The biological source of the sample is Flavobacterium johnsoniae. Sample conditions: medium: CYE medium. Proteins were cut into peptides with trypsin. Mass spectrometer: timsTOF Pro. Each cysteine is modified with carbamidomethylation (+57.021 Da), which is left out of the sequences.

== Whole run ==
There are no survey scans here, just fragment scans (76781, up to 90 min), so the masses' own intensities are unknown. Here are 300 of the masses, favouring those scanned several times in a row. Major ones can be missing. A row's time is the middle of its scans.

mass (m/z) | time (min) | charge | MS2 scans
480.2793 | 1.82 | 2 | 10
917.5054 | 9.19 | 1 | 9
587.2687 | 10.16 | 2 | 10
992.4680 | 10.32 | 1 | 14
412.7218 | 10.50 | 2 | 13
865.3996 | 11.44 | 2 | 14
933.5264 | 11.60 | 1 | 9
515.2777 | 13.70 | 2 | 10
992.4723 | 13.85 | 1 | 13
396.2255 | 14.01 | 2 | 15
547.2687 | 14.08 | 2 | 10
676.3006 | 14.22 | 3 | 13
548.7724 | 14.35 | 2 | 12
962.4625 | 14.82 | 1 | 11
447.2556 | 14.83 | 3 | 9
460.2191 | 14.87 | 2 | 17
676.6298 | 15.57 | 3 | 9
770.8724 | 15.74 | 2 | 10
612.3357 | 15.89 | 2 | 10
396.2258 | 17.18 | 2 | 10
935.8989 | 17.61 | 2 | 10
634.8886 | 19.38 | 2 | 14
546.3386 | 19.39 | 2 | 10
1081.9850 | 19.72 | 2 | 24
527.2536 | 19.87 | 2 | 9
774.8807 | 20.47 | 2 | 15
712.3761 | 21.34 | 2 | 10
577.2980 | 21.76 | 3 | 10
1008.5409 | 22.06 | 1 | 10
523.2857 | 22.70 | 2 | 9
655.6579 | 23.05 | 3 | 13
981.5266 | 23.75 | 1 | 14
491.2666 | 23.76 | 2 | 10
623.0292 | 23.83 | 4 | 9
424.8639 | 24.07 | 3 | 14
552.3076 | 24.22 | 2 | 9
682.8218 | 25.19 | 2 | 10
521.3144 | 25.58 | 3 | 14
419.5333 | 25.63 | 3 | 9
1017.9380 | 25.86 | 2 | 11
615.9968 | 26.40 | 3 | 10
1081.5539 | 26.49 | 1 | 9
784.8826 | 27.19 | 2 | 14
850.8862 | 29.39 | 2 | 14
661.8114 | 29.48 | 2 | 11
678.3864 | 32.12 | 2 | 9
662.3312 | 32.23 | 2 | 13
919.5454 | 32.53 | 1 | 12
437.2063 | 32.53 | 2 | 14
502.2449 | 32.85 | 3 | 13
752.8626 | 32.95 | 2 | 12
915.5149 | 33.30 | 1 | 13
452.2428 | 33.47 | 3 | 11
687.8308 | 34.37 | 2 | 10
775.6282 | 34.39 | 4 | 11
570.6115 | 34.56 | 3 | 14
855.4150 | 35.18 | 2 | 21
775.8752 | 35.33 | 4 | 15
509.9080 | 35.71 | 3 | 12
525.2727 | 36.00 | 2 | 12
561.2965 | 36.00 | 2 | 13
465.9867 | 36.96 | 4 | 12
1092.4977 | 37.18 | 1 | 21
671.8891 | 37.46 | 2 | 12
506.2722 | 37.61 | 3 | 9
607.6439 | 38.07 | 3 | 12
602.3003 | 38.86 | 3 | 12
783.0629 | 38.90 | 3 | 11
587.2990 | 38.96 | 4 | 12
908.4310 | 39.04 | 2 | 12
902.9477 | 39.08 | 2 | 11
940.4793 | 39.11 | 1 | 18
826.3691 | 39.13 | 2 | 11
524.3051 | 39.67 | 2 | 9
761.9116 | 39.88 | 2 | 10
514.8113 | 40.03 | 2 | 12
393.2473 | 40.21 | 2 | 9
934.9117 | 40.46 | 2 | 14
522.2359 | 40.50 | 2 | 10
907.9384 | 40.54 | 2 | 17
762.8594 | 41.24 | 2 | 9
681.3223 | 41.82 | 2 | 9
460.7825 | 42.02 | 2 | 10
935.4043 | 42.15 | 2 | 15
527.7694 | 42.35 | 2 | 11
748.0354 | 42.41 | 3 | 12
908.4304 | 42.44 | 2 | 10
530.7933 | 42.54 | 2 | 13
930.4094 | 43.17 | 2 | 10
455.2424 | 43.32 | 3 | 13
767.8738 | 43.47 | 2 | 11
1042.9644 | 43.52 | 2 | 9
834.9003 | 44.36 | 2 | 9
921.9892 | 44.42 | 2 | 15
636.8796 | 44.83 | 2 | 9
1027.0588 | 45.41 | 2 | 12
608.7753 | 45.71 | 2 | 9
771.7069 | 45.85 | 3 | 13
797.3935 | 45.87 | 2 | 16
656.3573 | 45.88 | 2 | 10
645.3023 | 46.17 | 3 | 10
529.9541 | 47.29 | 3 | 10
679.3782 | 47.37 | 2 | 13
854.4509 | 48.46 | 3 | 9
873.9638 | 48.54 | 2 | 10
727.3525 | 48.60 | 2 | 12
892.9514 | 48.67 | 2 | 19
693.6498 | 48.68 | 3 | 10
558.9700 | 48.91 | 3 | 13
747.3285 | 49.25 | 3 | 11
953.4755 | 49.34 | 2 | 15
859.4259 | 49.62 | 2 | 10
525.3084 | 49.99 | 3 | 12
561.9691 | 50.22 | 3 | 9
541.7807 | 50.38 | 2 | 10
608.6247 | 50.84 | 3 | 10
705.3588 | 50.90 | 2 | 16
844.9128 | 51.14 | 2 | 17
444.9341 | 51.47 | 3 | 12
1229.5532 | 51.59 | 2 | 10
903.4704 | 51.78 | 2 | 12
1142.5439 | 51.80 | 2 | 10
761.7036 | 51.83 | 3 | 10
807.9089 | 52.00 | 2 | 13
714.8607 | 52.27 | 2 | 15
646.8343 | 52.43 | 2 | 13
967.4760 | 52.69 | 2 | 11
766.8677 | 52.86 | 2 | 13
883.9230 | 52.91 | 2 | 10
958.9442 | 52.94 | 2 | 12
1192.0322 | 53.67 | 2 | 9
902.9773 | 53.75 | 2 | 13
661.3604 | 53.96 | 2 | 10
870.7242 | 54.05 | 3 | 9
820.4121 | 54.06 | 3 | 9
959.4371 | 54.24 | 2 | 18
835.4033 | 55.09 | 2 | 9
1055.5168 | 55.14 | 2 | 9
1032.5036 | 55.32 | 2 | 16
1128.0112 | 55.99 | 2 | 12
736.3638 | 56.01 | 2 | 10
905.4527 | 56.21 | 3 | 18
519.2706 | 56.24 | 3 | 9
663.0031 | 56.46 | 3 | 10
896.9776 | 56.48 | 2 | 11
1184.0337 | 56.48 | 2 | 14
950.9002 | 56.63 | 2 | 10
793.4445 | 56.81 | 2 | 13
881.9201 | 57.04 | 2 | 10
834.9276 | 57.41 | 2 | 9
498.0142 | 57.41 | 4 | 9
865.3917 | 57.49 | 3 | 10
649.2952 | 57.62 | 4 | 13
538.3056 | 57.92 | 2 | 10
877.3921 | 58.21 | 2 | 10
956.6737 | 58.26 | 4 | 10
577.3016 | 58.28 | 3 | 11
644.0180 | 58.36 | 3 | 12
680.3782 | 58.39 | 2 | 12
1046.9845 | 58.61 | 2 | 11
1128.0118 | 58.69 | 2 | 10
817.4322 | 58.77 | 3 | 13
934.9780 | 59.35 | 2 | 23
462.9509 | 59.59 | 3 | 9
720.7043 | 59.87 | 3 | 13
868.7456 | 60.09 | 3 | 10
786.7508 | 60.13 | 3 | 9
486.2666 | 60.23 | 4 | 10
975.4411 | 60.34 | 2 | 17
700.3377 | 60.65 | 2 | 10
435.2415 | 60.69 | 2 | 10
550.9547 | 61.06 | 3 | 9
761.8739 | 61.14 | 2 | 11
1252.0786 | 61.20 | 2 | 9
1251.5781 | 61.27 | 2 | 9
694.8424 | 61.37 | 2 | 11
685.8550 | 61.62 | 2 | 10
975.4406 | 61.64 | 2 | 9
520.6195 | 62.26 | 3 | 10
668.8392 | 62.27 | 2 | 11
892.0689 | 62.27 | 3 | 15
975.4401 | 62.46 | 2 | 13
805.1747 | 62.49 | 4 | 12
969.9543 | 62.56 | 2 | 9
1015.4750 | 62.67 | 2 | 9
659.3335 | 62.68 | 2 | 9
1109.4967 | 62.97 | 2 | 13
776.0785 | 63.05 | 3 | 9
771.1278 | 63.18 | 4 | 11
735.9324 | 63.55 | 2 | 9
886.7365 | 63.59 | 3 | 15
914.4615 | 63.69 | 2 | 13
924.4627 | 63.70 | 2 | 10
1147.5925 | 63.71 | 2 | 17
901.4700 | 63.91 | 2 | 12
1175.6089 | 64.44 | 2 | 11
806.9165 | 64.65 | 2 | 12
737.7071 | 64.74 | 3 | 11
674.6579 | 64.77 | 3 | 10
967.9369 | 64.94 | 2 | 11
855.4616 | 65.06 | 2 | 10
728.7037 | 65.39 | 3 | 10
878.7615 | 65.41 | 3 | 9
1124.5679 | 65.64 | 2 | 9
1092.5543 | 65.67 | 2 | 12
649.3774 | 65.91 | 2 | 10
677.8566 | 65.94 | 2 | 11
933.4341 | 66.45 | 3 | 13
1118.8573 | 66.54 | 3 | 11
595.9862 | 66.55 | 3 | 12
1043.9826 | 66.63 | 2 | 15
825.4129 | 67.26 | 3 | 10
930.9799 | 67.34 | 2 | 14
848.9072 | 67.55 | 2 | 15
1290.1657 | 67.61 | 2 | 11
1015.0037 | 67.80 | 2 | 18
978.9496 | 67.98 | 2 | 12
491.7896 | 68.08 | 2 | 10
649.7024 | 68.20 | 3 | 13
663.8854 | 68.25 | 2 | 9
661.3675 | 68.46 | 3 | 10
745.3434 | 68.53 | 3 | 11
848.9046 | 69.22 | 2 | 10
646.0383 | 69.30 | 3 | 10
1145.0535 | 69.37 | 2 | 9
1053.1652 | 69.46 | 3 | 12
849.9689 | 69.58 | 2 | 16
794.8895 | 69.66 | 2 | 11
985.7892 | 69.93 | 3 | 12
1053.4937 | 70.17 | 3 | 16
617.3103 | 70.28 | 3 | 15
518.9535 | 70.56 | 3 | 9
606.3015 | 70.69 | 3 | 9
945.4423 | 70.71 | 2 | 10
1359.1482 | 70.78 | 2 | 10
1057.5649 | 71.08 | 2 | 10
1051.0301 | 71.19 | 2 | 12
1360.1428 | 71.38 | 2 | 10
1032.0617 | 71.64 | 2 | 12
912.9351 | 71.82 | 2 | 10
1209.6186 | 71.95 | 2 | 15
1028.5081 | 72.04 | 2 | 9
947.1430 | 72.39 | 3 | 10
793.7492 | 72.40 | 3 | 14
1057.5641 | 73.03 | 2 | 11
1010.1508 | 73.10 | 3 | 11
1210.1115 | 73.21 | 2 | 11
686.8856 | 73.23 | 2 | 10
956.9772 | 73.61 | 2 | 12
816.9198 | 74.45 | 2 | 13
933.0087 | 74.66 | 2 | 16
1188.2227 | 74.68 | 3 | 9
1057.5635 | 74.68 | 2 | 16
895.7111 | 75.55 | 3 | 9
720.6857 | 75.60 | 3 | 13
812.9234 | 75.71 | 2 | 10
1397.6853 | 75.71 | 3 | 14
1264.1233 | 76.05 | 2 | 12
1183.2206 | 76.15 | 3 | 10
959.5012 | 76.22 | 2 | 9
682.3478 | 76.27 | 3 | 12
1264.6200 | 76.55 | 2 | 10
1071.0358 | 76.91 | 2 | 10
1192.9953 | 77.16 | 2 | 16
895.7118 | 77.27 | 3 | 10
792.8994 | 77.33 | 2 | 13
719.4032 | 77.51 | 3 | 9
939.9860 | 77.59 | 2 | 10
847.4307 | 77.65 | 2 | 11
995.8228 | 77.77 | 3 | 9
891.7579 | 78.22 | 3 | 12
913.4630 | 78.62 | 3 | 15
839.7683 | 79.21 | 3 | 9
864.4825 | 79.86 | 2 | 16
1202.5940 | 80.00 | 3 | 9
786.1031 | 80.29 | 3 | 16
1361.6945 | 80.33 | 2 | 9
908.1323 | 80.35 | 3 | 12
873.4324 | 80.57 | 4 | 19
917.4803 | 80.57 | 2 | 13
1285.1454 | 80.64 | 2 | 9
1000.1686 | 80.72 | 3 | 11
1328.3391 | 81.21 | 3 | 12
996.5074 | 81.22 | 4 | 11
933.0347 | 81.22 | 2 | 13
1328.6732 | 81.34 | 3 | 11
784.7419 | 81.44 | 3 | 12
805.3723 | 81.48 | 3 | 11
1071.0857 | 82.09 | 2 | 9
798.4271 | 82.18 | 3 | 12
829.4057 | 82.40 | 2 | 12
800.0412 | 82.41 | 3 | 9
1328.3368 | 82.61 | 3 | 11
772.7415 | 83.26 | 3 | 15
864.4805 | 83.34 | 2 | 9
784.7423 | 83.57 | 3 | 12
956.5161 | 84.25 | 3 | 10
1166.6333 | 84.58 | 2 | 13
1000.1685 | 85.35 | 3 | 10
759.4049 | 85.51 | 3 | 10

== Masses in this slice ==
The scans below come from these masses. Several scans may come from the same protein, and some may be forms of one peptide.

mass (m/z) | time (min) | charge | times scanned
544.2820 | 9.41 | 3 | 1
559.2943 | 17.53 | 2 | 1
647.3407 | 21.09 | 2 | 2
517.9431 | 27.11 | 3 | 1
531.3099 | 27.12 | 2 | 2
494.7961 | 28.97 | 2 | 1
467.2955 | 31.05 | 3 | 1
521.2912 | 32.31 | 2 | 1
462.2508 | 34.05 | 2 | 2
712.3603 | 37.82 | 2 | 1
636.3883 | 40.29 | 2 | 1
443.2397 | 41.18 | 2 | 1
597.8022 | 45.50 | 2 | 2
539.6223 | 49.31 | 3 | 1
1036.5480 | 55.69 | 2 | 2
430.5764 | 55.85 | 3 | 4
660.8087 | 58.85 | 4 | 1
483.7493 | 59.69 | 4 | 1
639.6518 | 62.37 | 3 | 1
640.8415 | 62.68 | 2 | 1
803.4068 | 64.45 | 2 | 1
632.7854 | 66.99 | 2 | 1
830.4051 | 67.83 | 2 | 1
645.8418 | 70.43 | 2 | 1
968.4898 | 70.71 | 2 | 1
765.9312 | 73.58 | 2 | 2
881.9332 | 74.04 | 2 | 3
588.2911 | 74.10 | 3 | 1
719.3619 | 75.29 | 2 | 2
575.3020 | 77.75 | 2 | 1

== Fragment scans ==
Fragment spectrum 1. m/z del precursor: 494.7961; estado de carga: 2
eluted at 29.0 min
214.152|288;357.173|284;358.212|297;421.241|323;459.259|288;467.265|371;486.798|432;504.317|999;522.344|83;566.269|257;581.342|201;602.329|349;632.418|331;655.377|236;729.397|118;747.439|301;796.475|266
Identified fragments:
ion	m/z
y(4)	504.317
y(5) +K	632.418
y(6) +D	747.439
b(3) +QLD	357.173
b(6) +KPF	729.397
b(4)-H2O	467.265
a(2)	214.152
PFL internal	358.212
Likeliest peptide: QLDKPFLK
Confidence: confident, 99%
Close rivals: n/a
Protein: Glycoside hydrolase family 92 (Fjoh_2358, A5FHD9)

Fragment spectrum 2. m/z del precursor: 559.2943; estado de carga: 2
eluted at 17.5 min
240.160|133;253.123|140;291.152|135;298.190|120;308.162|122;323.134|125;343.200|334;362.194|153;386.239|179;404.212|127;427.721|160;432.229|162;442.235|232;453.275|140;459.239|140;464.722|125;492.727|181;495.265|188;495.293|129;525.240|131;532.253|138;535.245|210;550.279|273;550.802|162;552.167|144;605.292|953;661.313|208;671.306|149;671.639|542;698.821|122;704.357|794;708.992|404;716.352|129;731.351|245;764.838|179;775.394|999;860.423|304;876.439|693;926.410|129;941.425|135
Identified fragments:
ion	m/z
y(5)	605.292
y(6) +V	704.357
y(7) +A	775.394
y(8) +T	876.439
y(9)²⁺ +L	495.265
b(4)	343.200
b(6)-H2O	495.293
Likeliest peptide: GALTAVDQQSK
Confidence: confident, 99%
Close rivals: n/a
Protein: Lipoprotein (Fjoh_4478, A5FBE8)

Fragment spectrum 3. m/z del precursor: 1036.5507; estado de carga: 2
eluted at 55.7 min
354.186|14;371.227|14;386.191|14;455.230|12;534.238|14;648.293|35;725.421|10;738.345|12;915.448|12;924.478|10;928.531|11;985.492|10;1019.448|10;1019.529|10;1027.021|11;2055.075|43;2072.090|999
Identified fragments:
ion	m/z
y(6)	648.293
b(6)	725.421
prec	2072.090
Likeliest peptide: IIQQEISLIEKENSENGK
Confidence: possible, 60%
Close rivals: n/a
Protein: Dipeptidyl-peptidase (Fjoh_0416, A5FMW8), if the peptide is right

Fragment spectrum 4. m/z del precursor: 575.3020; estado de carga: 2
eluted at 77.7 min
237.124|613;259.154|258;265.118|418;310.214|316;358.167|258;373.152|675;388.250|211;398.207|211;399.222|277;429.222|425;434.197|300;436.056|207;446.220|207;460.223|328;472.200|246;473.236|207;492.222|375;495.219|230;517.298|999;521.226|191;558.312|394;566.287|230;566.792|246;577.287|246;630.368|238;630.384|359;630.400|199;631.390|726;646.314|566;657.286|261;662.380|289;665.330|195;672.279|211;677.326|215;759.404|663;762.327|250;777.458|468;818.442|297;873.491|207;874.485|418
Identified fragments:
ion	m/z
y(3) +IQK	388.250
y(4) +E	517.298
y(4)²⁺	259.154
y(5) +I	630.384
y(6) +F	777.458
b(3) +(pyro)-QFN	373.152
y(7)-H2O	873.491
prec-H2O²⁺	566.287
prec-NH3²⁺	566.792
Likeliest peptide: (pyro)-QFNFIEIQK
Confidence: confident, 99%
Close rivals: n/a
Protein: DUF4249 domain-containing protein (SAMN05444388_10681, A0A1M5PXD9)

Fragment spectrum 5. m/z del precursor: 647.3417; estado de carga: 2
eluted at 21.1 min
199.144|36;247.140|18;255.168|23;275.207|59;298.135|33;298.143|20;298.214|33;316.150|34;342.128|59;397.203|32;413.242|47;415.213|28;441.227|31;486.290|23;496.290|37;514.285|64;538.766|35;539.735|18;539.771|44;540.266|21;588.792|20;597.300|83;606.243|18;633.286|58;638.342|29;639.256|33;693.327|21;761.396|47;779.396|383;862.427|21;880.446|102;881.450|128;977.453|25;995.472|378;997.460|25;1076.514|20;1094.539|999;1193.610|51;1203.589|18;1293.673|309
Identified fragments: -
Likeliest peptide: unidentified
Seems to contain ions of: VVVDTPEDYKK (2+), giving b(2) 199.144, y(2) 275.207, b(3) 298.214, b(4) 413.242, b(5) 514.285, y(6) 779.396, y(7) 880.446, y(8) 995.472, y(9) 1094.539, y(10) 1193.610

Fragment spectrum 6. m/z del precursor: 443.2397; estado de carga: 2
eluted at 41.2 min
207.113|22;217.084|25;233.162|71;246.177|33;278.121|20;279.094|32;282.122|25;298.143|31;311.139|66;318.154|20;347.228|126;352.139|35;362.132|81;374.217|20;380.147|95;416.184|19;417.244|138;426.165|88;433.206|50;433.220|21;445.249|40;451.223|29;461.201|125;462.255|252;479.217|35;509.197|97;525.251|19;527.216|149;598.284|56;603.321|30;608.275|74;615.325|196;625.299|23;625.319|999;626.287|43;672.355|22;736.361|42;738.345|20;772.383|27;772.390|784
Identified fragments:
ion	m/z
y(3) +TVK	347.228
y(4) +D	462.255
y(5) +Y	625.319
y(6) +F	772.390
a(2)	233.162
YD internal	279.094
FY internal	311.139
YDT-H2O internal	362.132
YDT internal	380.147
FYD internal	426.165
FYDT internal	527.216
Likeliest peptide: LFYDTVK
Confidence: confident, 99%
Close rivals: n/a
Protein: succinate dehydrogenase (SAMN05444388_109143, A0A1M5S6G5)

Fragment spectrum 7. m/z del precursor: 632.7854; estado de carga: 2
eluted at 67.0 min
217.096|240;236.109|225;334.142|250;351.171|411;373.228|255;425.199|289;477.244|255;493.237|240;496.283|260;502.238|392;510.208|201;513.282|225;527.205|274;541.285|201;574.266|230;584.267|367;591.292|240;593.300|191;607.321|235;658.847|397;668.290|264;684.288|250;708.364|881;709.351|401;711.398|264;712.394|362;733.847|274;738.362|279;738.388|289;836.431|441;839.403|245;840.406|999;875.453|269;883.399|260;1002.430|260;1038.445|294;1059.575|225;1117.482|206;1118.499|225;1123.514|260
Identified fragments:
ion	m/z
y(4)	477.244
y(5) +N	591.292
y(6) +F	738.362
y(7) +T	839.403
y(9) +DY	1117.482
b(4)	527.205
y(5)-NH3	574.266
Likeliest peptide: FDYTFNWSGK
Confidence: probable, 90%
Close rivals: n/a
Protein: Outer membrane receptor for ferrienterochelin and colicins (SAMN05444388_101491, A0A1M5GNE7)

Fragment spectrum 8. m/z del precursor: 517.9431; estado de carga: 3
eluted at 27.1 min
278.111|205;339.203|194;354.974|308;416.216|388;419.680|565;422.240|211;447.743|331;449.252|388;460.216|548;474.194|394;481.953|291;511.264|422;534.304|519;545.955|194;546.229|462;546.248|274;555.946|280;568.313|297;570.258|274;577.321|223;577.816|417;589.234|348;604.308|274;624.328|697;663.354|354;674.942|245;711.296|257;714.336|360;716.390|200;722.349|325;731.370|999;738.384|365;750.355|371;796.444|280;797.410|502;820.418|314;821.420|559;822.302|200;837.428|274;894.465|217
Identified fragments:
ion	m/z
y(5)	624.328
y(6) +N	738.384
y(8) +GV	894.465
y(8)²⁺	447.743
y(7)-NH3	820.418
b(3)-NH3	339.203
b(8)-H2O	796.444
b(8)-NH3	797.410
ITNS internal	416.216
Likeliest peptide: KNITNSGVNLSYNK
Confidence: possible, 60%
Close rivals: n/a
Protein: TonB-dependent receptor (Fjoh_1515, A5FJS9), if the peptide is right

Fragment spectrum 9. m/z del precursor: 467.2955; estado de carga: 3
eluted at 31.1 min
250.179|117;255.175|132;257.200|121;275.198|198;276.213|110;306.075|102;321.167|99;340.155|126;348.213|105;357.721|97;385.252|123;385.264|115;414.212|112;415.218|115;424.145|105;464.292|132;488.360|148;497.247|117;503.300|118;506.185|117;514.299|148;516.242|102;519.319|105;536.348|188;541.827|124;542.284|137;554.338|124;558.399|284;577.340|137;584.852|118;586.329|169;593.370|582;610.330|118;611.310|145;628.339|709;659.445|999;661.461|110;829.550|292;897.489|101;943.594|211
Identified fragments:
ion	m/z
y(5)	558.399
y(6) +T	659.445
y(8) +GI	829.550
y(9) +N	943.594
y(10)²⁺ +K	536.348
y(11)²⁺ +N	593.370
b(6)	628.339
y(11)-NH3²⁺	584.852
b(6)-H2O	610.330
b(6)-NH3	611.310
NKNG internal	414.212
Likeliest peptide: TINKNGITAVLKK
Confidence: confident, 99%
Close rivals: n/a
Protein: Large ribosomal subunit protein bL28 (rpmB, A5F9Z1)

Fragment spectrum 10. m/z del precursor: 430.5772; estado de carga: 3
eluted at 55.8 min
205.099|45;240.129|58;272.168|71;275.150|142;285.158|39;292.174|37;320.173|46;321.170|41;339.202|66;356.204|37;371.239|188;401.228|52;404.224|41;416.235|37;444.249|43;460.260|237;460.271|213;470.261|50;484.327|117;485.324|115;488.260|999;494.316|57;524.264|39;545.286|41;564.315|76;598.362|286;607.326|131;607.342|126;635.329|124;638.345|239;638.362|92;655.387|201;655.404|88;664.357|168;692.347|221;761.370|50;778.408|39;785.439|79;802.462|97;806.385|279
Identified fragments:
ion	m/z
y(2) +PR	272.168
y(3) +V	371.239
y(4) +L	484.327
y(5) +N	598.362
y(6) +G	655.387
y(7) +F	802.462
b(2) +RY	320.173
b(4) +PA	488.260
b(5) +F	635.329
b(6) +G	692.347
b(7) +N	806.385
y(6)-NH3	638.362
y(7)-NH3	785.439
a(2)	292.174
a(6)	664.357
Likeliest peptide: RYPAFGNLVPR
Confidence: confident, 99%
Close rivals: n/a
Protein: succinate dehydrogenase (SAMN05444388_109143, A0A1M5S6G5)

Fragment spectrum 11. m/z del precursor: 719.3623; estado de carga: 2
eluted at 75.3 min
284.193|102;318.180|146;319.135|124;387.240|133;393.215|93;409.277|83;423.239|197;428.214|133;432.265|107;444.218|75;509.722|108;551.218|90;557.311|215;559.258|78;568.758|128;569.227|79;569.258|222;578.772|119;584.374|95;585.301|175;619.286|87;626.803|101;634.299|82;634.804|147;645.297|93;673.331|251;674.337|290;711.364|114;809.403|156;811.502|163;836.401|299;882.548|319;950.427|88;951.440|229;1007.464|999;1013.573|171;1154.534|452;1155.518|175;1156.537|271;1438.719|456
Identified fragments:
ion	m/z
y(3) +TFR	423.239
y(5) +SY	673.331
y(6) +Y	836.401
y(7) +N	950.427
y(8) +G	1007.464
y(9) +F	1154.534
y(10)²⁺ +L	634.299
b(3) +LGL	284.193
y(9)-H2O²⁺	568.758
y(9)-NH3²⁺	569.258
b(6)-NH3	585.301
GLF internal	318.180
Likeliest peptide: LGLFGNYSYTFR
Confidence: confident, 99%
Close rivals: n/a
Protein: TonB-dependent receptor (Fjoh_1515, A5FJS9)

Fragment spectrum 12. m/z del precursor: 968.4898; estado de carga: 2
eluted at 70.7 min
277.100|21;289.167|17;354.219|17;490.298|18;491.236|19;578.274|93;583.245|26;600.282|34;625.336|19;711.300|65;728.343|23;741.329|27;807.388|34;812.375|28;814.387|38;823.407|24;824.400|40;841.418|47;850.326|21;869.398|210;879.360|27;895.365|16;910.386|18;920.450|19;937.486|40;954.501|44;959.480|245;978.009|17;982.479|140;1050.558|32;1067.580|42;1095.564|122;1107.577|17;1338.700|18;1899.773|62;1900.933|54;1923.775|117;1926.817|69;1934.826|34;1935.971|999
Identified fragments:
ion	m/z
y(2) +NR	289.167
y(4) +AM	491.236
y(5) +S	578.274
y(6) +Y	741.329
y(7) +A	812.375
y(8) +G	869.398
y(9) +L	982.479
y(10) +L	1095.564
b(6)	600.282
b(7) +Q	728.343
b(8) +L	841.418
b(9) +L	954.501
b(10) +L	1067.580
b(6)-NH3	583.245
b(7)-NH3	711.300
b(8)-H2O	823.407
b(8)-NH3	824.400
b(9)-NH3	937.486
b(10)-NH3	1050.558
b(11)-NH3	1107.577
prec-H2O²⁺	959.480
prec	1935.971
Likeliest peptide: QGQTGQQLLLGAYSAMNR
Confidence: confident, 99%
Close rivals: n/a
Protein: succinate dehydrogenase (SAMN05444388_109143, A0A1M5S6G5)

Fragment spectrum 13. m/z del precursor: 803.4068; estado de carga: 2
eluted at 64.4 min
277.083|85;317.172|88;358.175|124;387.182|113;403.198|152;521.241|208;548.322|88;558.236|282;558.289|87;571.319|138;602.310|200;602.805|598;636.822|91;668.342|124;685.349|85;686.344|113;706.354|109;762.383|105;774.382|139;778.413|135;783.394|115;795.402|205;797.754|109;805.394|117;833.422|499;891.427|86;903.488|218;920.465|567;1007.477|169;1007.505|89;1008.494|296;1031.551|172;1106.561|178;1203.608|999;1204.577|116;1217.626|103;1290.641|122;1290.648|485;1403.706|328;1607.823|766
Identified fragments:
ion	m/z
y(4)	521.241
y(7) +GAL	762.383
y(8) +A	833.422
y(9) +S	920.465
y(10) +S	1007.477
y(11) +V	1106.561
y(12) +P	1203.608
y(12)²⁺	602.310
y(13) +S	1290.641
y(14) +L	1403.706
b(4)	403.198
b(7) +PVS	686.344
y(13)-H2O²⁺	636.822
b(7)-H2O	668.342
Likeliest peptide: MALSPVSSAGALENMK
Confidence: confident, 99%
Close rivals: n/a
Protein: Glycoside hydrolase family 92 (Fjoh_2358, A5FHD9)

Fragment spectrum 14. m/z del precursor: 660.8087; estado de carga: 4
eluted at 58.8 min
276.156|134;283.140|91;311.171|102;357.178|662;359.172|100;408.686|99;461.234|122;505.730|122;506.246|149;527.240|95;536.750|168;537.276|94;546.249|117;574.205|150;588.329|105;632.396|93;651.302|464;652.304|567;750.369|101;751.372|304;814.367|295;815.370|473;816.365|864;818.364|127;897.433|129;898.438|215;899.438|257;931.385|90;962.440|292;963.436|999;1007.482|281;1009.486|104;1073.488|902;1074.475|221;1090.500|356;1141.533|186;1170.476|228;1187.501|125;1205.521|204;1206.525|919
Identified fragments:
ion	m/z
y(8)²⁺	546.249
y(9) +D	1206.525
y(10)²⁺ +P	652.304
y(13)²⁺ +NDP	815.370
y(18)²⁺	1141.533
y(8)-H2O	1073.488
y(8)-NH3	1074.475
Likeliest peptide: DIEVRAYYNDPPDEDNFYLYK as its M+1 isotope
Confidence: possible, 40%
Close rivals: n/a
Protein: DUF4249 domain-containing protein (SAMN05444388_10681, A0A1M5PXD9), if the peptide is right

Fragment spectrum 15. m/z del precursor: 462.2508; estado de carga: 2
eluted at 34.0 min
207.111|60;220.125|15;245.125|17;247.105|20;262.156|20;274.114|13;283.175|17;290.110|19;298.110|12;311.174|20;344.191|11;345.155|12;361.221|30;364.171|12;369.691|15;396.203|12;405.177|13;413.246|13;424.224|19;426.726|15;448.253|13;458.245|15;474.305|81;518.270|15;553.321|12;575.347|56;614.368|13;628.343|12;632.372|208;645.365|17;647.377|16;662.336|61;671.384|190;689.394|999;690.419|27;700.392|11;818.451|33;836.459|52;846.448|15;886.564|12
Identified fragments:
ion	m/z
y(2) +SR	262.156
y(3) +V	361.221
y(4) +L	474.305
y(5) +T	575.347
y(6) +G	632.372
y(7) +G	689.394
y(8) +F	836.459
y(2)-NH3	245.125
y(3)-NH3	344.191
y(6)-H2O	614.368
y(7)-H2O	671.384
y(8)-H2O	818.451
b(3)-H2O	274.114
a(2)	207.111
Likeliest peptide: SFGGTLVSR
Confidence: confident, 99%
Close rivals: n/a
Protein: succinate dehydrogenase (SAMN05444388_109143, A0A1M5S6G5)

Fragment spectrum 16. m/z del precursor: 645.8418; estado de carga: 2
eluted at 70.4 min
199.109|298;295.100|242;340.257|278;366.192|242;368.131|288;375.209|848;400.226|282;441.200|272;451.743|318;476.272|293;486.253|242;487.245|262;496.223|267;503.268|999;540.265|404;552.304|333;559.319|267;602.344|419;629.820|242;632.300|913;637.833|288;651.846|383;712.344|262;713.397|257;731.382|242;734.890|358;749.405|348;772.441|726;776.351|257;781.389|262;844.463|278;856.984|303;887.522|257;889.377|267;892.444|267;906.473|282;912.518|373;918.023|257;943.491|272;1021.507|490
Identified fragments:
ion	m/z
y(3) +PMK	375.209
y(4) +Q	503.268
y(5) +E	632.300
y(7) +FL	892.444
y(8) +E	1021.507
Likeliest peptide: LGVEFLEQPMK
Confidence: confident, 99%
Close rivals: n/a
Protein: L-Ala-D/L-amino acid epimerase (Fjoh_2168, A5FHW9)

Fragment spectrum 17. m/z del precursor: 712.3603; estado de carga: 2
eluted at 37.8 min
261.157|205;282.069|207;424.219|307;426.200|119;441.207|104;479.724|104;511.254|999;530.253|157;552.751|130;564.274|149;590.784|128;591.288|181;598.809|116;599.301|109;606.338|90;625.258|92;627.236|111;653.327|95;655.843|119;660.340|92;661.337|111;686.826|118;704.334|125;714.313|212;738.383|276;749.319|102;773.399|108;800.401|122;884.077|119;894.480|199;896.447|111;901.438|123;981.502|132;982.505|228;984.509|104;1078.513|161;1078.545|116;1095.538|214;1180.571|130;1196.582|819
Identified fragments:
ion	m/z
y(2) +NK	261.157
y(3) +Y	424.219
y(4) +S	511.254
y(6) +NL	738.383
y(8) +GV	894.480
y(9) +S	981.502
y(10) +N	1095.538
y(11) +T	1196.582
y(11)²⁺	598.809
b(5)	530.253
b(8) +GVN	800.401
y(10)-NH3	1078.513
b(4)-NH3	426.200
b(9)-NH3	896.447
b(10)-H2O	982.505
Likeliest peptide: NITNSGVNLSYNK
Confidence: confident, 99%
Close rivals: n/a
Protein: TonB-dependent receptor (Fjoh_1515, A5FJS9)

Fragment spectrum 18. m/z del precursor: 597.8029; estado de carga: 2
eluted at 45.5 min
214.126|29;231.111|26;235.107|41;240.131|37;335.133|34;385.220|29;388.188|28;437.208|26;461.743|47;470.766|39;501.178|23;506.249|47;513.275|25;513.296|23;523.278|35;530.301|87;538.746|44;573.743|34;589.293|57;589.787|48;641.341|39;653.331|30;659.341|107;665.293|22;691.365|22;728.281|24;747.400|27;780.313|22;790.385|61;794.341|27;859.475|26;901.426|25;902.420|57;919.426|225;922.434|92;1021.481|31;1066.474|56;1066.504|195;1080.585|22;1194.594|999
Identified fragments: -
Likeliest peptide: unknown

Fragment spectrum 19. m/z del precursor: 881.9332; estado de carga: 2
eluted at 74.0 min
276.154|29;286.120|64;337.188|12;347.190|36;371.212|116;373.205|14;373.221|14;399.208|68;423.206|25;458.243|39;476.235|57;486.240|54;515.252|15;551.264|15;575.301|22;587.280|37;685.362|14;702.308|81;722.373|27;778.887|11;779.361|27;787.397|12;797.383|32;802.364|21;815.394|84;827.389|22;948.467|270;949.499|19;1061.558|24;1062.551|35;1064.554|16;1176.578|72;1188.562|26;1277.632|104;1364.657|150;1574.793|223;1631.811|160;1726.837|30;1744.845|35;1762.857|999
Identified fragments:
ion	m/z
y(2) +EK	276.154
y(3) +A	347.190
y(4) +E	476.235
y(5) +V	575.301
y(6) +F	722.373
y(8) +PE	948.467
y(9) +L	1061.558
y(10) +D	1176.578
y(11) +T	1277.632
y(12) +S	1364.657
y(14) +PI	1574.793
y(15) +G	1631.811
b(3) +MGP	286.120
b(4) +I	399.208
b(5) +S	486.240
b(6) +T	587.280
b(7) +D	702.308
b(8) +L	815.394
b(11) +PEF	1188.562
y(14)-H2O²⁺	778.887
b(8)-H2O	797.383
a(4)	371.212
a(5)	458.243
a(8)	787.397
prec	1762.857
Likeliest peptide: MGPISTDLPEFVEAEK
Confidence: confident, 99%
Close rivals: n/a
Protein: succinate dehydrogenase (SAMN05444388_109143, A0A1M5S6G5)

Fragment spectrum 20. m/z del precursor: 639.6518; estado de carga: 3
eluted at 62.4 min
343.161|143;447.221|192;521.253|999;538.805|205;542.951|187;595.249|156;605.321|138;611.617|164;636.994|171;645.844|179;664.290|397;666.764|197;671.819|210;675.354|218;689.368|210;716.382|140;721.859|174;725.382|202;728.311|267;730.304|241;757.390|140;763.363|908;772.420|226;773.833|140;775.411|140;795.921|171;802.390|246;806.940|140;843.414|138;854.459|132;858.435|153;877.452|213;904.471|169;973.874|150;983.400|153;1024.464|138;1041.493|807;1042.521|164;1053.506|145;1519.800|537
Identified fragments:
ion	m/z
y(5)	730.304
y(6) +I	843.414
y(8) +PT	1041.493
y(8)²⁺	521.253
b(5)	664.290
b(6) +V	763.363
y(8)-NH3	1024.464
y(11)-H2O²⁺	675.354
b(7)-H2O	858.435
ENV internal	343.161
Likeliest peptide: EKYENVIPTINDYYR
Confidence: probable, 90%
Close rivals: n/a
Protein: Dipeptidyl-peptidase (Fjoh_0416, A5FMW8)

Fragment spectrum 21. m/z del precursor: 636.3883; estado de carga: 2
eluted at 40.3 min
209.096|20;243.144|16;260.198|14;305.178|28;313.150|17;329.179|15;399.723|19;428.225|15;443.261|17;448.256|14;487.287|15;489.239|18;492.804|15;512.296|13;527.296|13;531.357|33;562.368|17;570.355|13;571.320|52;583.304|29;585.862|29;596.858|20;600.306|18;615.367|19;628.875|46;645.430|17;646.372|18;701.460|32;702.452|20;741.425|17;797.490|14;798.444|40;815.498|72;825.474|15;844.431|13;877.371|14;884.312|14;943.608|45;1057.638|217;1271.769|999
Identified fragments:
ion	m/z
y(2) +LK	260.198
y(5) +TAV	531.357
y(7) +GI	701.460
y(8) +N	815.498
y(9) +K	943.608
y(10) +N	1057.638
y(11)²⁺ +I	585.862
b(3) +TIN	329.179
b(5) +KN	571.320
b(7) +GI	741.425
y(8)-H2O	797.490
b(9)-H2O²⁺	448.256
prec	1271.769
Likeliest peptide: TINKNGITAVLK
Confidence: confident, 99%
Close rivals: n/a
Protein: Large ribosomal subunit protein bL28 (rpmB, A5F9Z1)

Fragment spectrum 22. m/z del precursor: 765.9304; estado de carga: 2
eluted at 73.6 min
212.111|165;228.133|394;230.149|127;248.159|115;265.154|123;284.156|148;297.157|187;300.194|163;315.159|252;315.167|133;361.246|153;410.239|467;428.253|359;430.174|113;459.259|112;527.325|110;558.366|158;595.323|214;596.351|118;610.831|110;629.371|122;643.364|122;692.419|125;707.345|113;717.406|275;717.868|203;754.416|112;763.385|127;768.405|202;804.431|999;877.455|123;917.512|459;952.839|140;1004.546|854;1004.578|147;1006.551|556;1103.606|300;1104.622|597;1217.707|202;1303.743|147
Identified fragments:
ion	m/z
y(2) +TK	248.159
y(3) +L	361.246
y(6) +CPV	717.406
y(7) +S	804.431
y(8) +I	917.512
y(8)²⁺	459.259
y(9) +S	1004.546
y(10) +V	1103.606
y(12) +SL	1303.743
b(2) +NL	228.133
b(3) +S	315.167
b(4) +L	428.253
b(5) +V	527.325
y(2)-H2O	230.149
y(12)-H2O²⁺	643.364
b(3)-H2O	297.157
b(4)-H2O	410.239
b(6)-H2O	596.351
SLV internal	300.194
Likeliest peptide: NLSLVSISCPVLTK
Confidence: confident, 99%
Close rivals: n/a
Protein: Uncharacterized protein (SAMN05444388_104162, A0A1M5MFV1)

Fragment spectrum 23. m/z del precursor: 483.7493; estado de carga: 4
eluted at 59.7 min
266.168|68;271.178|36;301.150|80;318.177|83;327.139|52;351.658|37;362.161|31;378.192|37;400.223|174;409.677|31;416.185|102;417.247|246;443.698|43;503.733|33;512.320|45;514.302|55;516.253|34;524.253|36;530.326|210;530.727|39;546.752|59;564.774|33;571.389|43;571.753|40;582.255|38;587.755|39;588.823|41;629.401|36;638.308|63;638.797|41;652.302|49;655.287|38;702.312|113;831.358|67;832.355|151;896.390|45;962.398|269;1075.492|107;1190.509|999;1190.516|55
Identified fragments:
ion	m/z
y(3) +NGK	318.177
y(4) +V	417.247
y(5) +I	530.326
y(6) +V	629.401
b(5)	702.312
b(5)²⁺	351.658
b(6) +E	831.358
b(6)²⁺	416.185
b(7) +M	962.398
b(8) +L	1075.492
b(9) +D	1190.509
b(10)²⁺ +I	652.302
y(3)-NH3	301.150
y(4)-NH3	400.223
Likeliest peptide: MYNRHEMLDIVIVNGK
Confidence: confident, 99%
Close rivals: n/a
Protein: succinate dehydrogenase (SAMN05444388_109143, A0A1M5S6G5)

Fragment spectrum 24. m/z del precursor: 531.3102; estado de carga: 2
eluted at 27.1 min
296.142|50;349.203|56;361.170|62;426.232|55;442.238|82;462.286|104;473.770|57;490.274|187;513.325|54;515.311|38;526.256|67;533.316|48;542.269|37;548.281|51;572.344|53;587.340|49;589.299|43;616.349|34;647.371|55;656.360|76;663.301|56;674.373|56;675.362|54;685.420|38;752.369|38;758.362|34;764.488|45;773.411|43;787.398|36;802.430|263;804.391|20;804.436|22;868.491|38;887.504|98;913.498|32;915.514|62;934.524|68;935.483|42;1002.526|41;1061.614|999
Identified fragments:
ion	m/z
y(5)	572.344
y(6) +I	685.420
b(4)	490.274
b(5) +P	587.340
b(6) +S	674.373
b(7) +Q	802.430
b(8) +L	915.514
y(8)-H2O	887.504
b(6)-H2O	656.360
a(3)	349.203
a(4)	462.286
prec	1061.614
Likeliest peptide: RGYIPSQLK
Confidence: confident, 99%
Close rivals: n/a
Protein: TonB-dependent receptor (Fjoh_1515, A5FJS9)

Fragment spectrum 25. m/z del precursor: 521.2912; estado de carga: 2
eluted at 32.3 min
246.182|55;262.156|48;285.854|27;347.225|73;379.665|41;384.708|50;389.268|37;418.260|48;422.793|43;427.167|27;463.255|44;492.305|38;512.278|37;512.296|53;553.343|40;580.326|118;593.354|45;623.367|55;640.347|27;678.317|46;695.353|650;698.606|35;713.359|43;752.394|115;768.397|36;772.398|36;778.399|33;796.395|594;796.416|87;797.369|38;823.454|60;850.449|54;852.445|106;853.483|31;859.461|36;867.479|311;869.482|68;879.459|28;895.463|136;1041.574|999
Identified fragments:
ion	m/z
y(2) +VK	246.182
y(3) +T	347.225
y(6) +FYD	772.398
b(4)	580.326
b(5) +D	695.353
b(6) +T	796.395
b(7) +V	895.463
b(5)-NH3	678.317
b(6)-H2O	778.399
a(3)	389.268
a(7)	867.479
prec-H2O²⁺	512.278
prec	1041.574
Likeliest peptide: RLFYDTVK
Confidence: confident, 98%
Close rivals: n/a
Protein: succinate dehydrogenase (SAMN05444388_109143, A0A1M5S6G5)

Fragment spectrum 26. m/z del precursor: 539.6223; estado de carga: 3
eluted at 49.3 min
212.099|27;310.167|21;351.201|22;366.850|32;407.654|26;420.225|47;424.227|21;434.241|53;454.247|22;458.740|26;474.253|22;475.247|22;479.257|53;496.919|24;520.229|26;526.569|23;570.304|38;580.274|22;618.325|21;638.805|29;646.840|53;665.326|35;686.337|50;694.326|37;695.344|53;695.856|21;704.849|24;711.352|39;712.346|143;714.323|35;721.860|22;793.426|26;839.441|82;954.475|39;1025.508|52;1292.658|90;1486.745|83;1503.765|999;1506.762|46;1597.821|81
Identified fragments:
ion	m/z
y(3) +NYK	424.227
y(5) +WT	711.352
y(6) +K	839.441
y(6)²⁺	420.225
y(7) +D	954.475
y(8) +A	1025.508
y(10)²⁺ +PI	618.325
y(11) +G	1292.658
y(11)²⁺	646.840
y(13) +PN	1503.765
b(5)	479.257
y(5)-NH3	694.326
y(12)-NH3²⁺	695.344
y(13)-NH3	1486.745
Likeliest peptide: IPNGPIADKWTNYK
Confidence: confident, 99%
Close rivals: n/a
Protein: succinate dehydrogenase (SAMN05444388_109143, A0A1M5S6G5)

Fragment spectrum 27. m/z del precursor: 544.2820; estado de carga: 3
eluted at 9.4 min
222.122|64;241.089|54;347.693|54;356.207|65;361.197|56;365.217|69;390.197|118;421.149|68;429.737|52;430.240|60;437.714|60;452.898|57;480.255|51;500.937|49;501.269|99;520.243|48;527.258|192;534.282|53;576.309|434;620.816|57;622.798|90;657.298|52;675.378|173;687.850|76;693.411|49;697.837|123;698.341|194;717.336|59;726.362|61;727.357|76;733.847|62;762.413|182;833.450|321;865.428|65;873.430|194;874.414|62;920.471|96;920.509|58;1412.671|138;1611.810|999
Identified fragments: -
Likeliest peptide: no peptide assigned

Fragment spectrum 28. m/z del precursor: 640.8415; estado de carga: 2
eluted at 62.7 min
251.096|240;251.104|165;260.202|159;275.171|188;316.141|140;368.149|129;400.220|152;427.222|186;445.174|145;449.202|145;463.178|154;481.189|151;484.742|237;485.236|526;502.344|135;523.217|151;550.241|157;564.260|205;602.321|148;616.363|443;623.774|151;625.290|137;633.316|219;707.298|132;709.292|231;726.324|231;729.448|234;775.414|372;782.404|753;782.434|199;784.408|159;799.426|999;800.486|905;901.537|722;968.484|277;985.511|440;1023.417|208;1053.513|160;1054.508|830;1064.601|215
Identified fragments:
ion	m/z
y(2) +QK	275.171
y(5) +DIL	616.363
y(6) +I	729.448
y(7) +A	800.486
y(8) +T	901.537
y(9) +Y	1064.601
b(4)	481.189
b(4)-H2O	463.178
Likeliest peptide: SEYTAIDILQK
Confidence: confident, 99%
Close rivals: n/a
Protein: TonB-dependent receptor (Fjoh_1515, A5FJS9)

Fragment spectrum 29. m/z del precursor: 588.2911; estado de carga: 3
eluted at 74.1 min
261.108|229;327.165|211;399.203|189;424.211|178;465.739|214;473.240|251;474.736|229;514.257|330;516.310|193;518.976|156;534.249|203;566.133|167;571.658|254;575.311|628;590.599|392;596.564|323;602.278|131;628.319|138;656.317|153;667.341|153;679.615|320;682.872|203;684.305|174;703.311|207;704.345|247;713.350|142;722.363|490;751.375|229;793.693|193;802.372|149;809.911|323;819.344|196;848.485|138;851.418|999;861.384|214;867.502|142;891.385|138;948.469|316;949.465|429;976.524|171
The same neutral mass as scan 19, at another charge and at about the same time. Shared peaks include that scan's b(4), y(5), y(6) and y(8).
Identified fragments:
ion	m/z
y(5)	575.311
y(6) +F	722.363
y(7) +E	851.418
y(8) +P	948.469
y(8)²⁺	474.736
b(4)	399.203
y(8)-H2O²⁺	465.739
b(7)-H2O	684.305
PEFV internal	473.240
PEFVE internal	602.278
Likeliest peptide: MGPISTDLPEFVEAEK
Confidence: probable, 90%
Close rivals: n/a
Protein: succinate dehydrogenase (SAMN05444388_109143, A0A1M5S6G5)

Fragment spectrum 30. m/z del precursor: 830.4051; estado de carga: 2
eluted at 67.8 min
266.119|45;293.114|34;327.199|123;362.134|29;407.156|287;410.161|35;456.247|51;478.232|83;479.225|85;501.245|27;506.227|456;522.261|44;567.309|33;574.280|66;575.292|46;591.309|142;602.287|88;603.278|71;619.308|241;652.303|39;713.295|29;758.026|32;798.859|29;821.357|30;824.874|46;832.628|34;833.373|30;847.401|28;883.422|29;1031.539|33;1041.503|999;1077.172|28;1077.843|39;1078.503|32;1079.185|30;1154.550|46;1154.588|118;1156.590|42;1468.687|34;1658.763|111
Compared with scan 20, this peptide measures about 257.14 Da lighter. Recurring here: that scan's y(8). Moved by the same mass: scan 20's b(5) to 407.156 (b(3) here), b(6) to 506.227 (b(4) here).
Identified fragments:
ion	m/z
y(3) +YYR	501.245
y(8)	1041.503
y(9) +I	1154.588
b(2) +YE	293.114
b(3) +N	407.156
b(4) +V	506.227
b(5) +I	619.308
y(5)-NH3	713.295
b(5)-NH3	602.287
a(4)	478.232
ENVI internal	456.247
Likeliest peptide: YENVIPTINDYYR
Confidence: probable, 90%
Close rivals: n/a
Protein: Dipeptidyl-peptidase (Fjoh_0416, A5FMW8)

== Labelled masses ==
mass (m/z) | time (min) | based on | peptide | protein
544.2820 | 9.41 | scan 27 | not assigned | -
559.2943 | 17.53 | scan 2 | GALTAVDQQSK | Lipoprotein (A5FBE8)
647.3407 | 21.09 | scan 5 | not assigned | -
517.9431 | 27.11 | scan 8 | KNITNSGVNLSYNK (uncertain) | TonB-dependent receptor (A5FJS9), if the peptide is right
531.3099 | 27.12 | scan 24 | RGYIPSQLK | TonB-dependent receptor (A5FJS9)
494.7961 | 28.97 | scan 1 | QLDKPFLK | Glycoside hydrolase family 92 (A5FHD9)
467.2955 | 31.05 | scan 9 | TINKNGITAVLKK | rpmB
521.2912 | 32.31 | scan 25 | RLFYDTVK | succinate dehydrogenase (A0A1M5S6G5)
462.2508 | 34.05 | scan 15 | SFGGTLVSR | succinate dehydrogenase (A0A1M5S6G5)
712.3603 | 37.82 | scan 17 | NITNSGVNLSYNK | TonB-dependent receptor (A5FJS9)
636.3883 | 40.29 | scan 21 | TINKNGITAVLK | rpmB
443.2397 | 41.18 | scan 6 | LFYDTVK | succinate dehydrogenase (A0A1M5S6G5)
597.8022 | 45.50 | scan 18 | not assigned | -
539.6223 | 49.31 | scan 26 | IPNGPIADKWTNYK | succinate dehydrogenase (A0A1M5S6G5)
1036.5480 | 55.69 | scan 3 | IIQQEISLIEKENSENGK (uncertain) | Dipeptidyl-peptidase (A5FMW8), if the peptide is right
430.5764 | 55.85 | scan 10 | RYPAFGNLVPR | succinate dehydrogenase (A0A1M5S6G5)
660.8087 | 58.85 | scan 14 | DIEVRAYYNDPPDEDNFYLYK as its M+1 isotope (only a guess) | DUF4249 domain-containing protein (A0A1M5PXD9), if the peptide is right
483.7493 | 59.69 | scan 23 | MYNRHEMLDIVIVNGK | succinate dehydrogenase (A0A1M5S6G5)
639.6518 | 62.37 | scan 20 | EKYENVIPTINDYYR | Dipeptidyl-peptidase (A5FMW8)
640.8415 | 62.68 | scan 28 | SEYTAIDILQK | TonB-dependent receptor (A5FJS9)
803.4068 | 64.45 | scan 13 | MALSPVSSAGALENMK | Glycoside hydrolase family 92 (A5FHD9)
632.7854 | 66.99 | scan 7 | FDYTFNWSGK | Outer membrane receptor for ferrienterochelin and colicins (A0A1M5GNE7)
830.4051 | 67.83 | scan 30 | YENVIPTINDYYR | Dipeptidyl-peptidase (A5FMW8)
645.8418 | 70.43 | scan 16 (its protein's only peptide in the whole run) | LGVEFLEQPMK | Fjoh_2168 (rests on one peptide)
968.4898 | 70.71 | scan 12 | QGQTGQQLLLGAYSAMNR | succinate dehydrogenase (A0A1M5S6G5)
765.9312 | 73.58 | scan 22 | NLSLVSISCPVLTK | Uncharacterized protein (A0A1M5MFV1)
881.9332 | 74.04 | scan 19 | MGPISTDLPEFVEAEK | succinate dehydrogenase (A0A1M5S6G5)
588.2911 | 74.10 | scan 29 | MGPISTDLPEFVEAEK | succinate dehydrogenase (A0A1M5S6G5)
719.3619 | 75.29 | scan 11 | LGLFGNYSYTFR | TonB-dependent receptor (A5FJS9)
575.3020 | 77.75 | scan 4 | (pyro)-QFNFIEIQK | DUF4249 domain-containing protein (A0A1M5PXD9)

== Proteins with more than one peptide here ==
- Scans 1 and 13: 2 peptides of Glycoside hydrolase family 92 (Fjoh_2358, A5FHD9). These scans cover residues 294-309 and 746-753 of its 778 residues.
- Scans 6, 10, 12, 15, 19, 23, 25, 26 and 29: 8 peptides of succinate dehydrogenase (SAMN05444388_109143, A0A1M5S6G5). These scans cover residues 7-20, 95-102, 146-154, 159-176, 185-200, 327-337 and 494-509 of its 666 residues.
- Scans 9 and 21: 2 peptides of Large ribosomal subunit protein bL28 (rpmB, A5F9Z1). These scans cover residues 58-70 of its 78 residues.
- Scans 11, 17, 24 and 28: 4 peptides of TonB-dependent receptor (Fjoh_1515, A5FJS9). These scans cover residues 171-183, 186-197, 345-353 and 434-444 of its 705 residues. Scan 8 may belong here too.
- Scans 20 and 30: 2 peptides of Dipeptidyl-peptidase (Fjoh_0416, A5FMW8). These scans cover residues 365-379 of its 714 residues. Scan 3 may belong here too.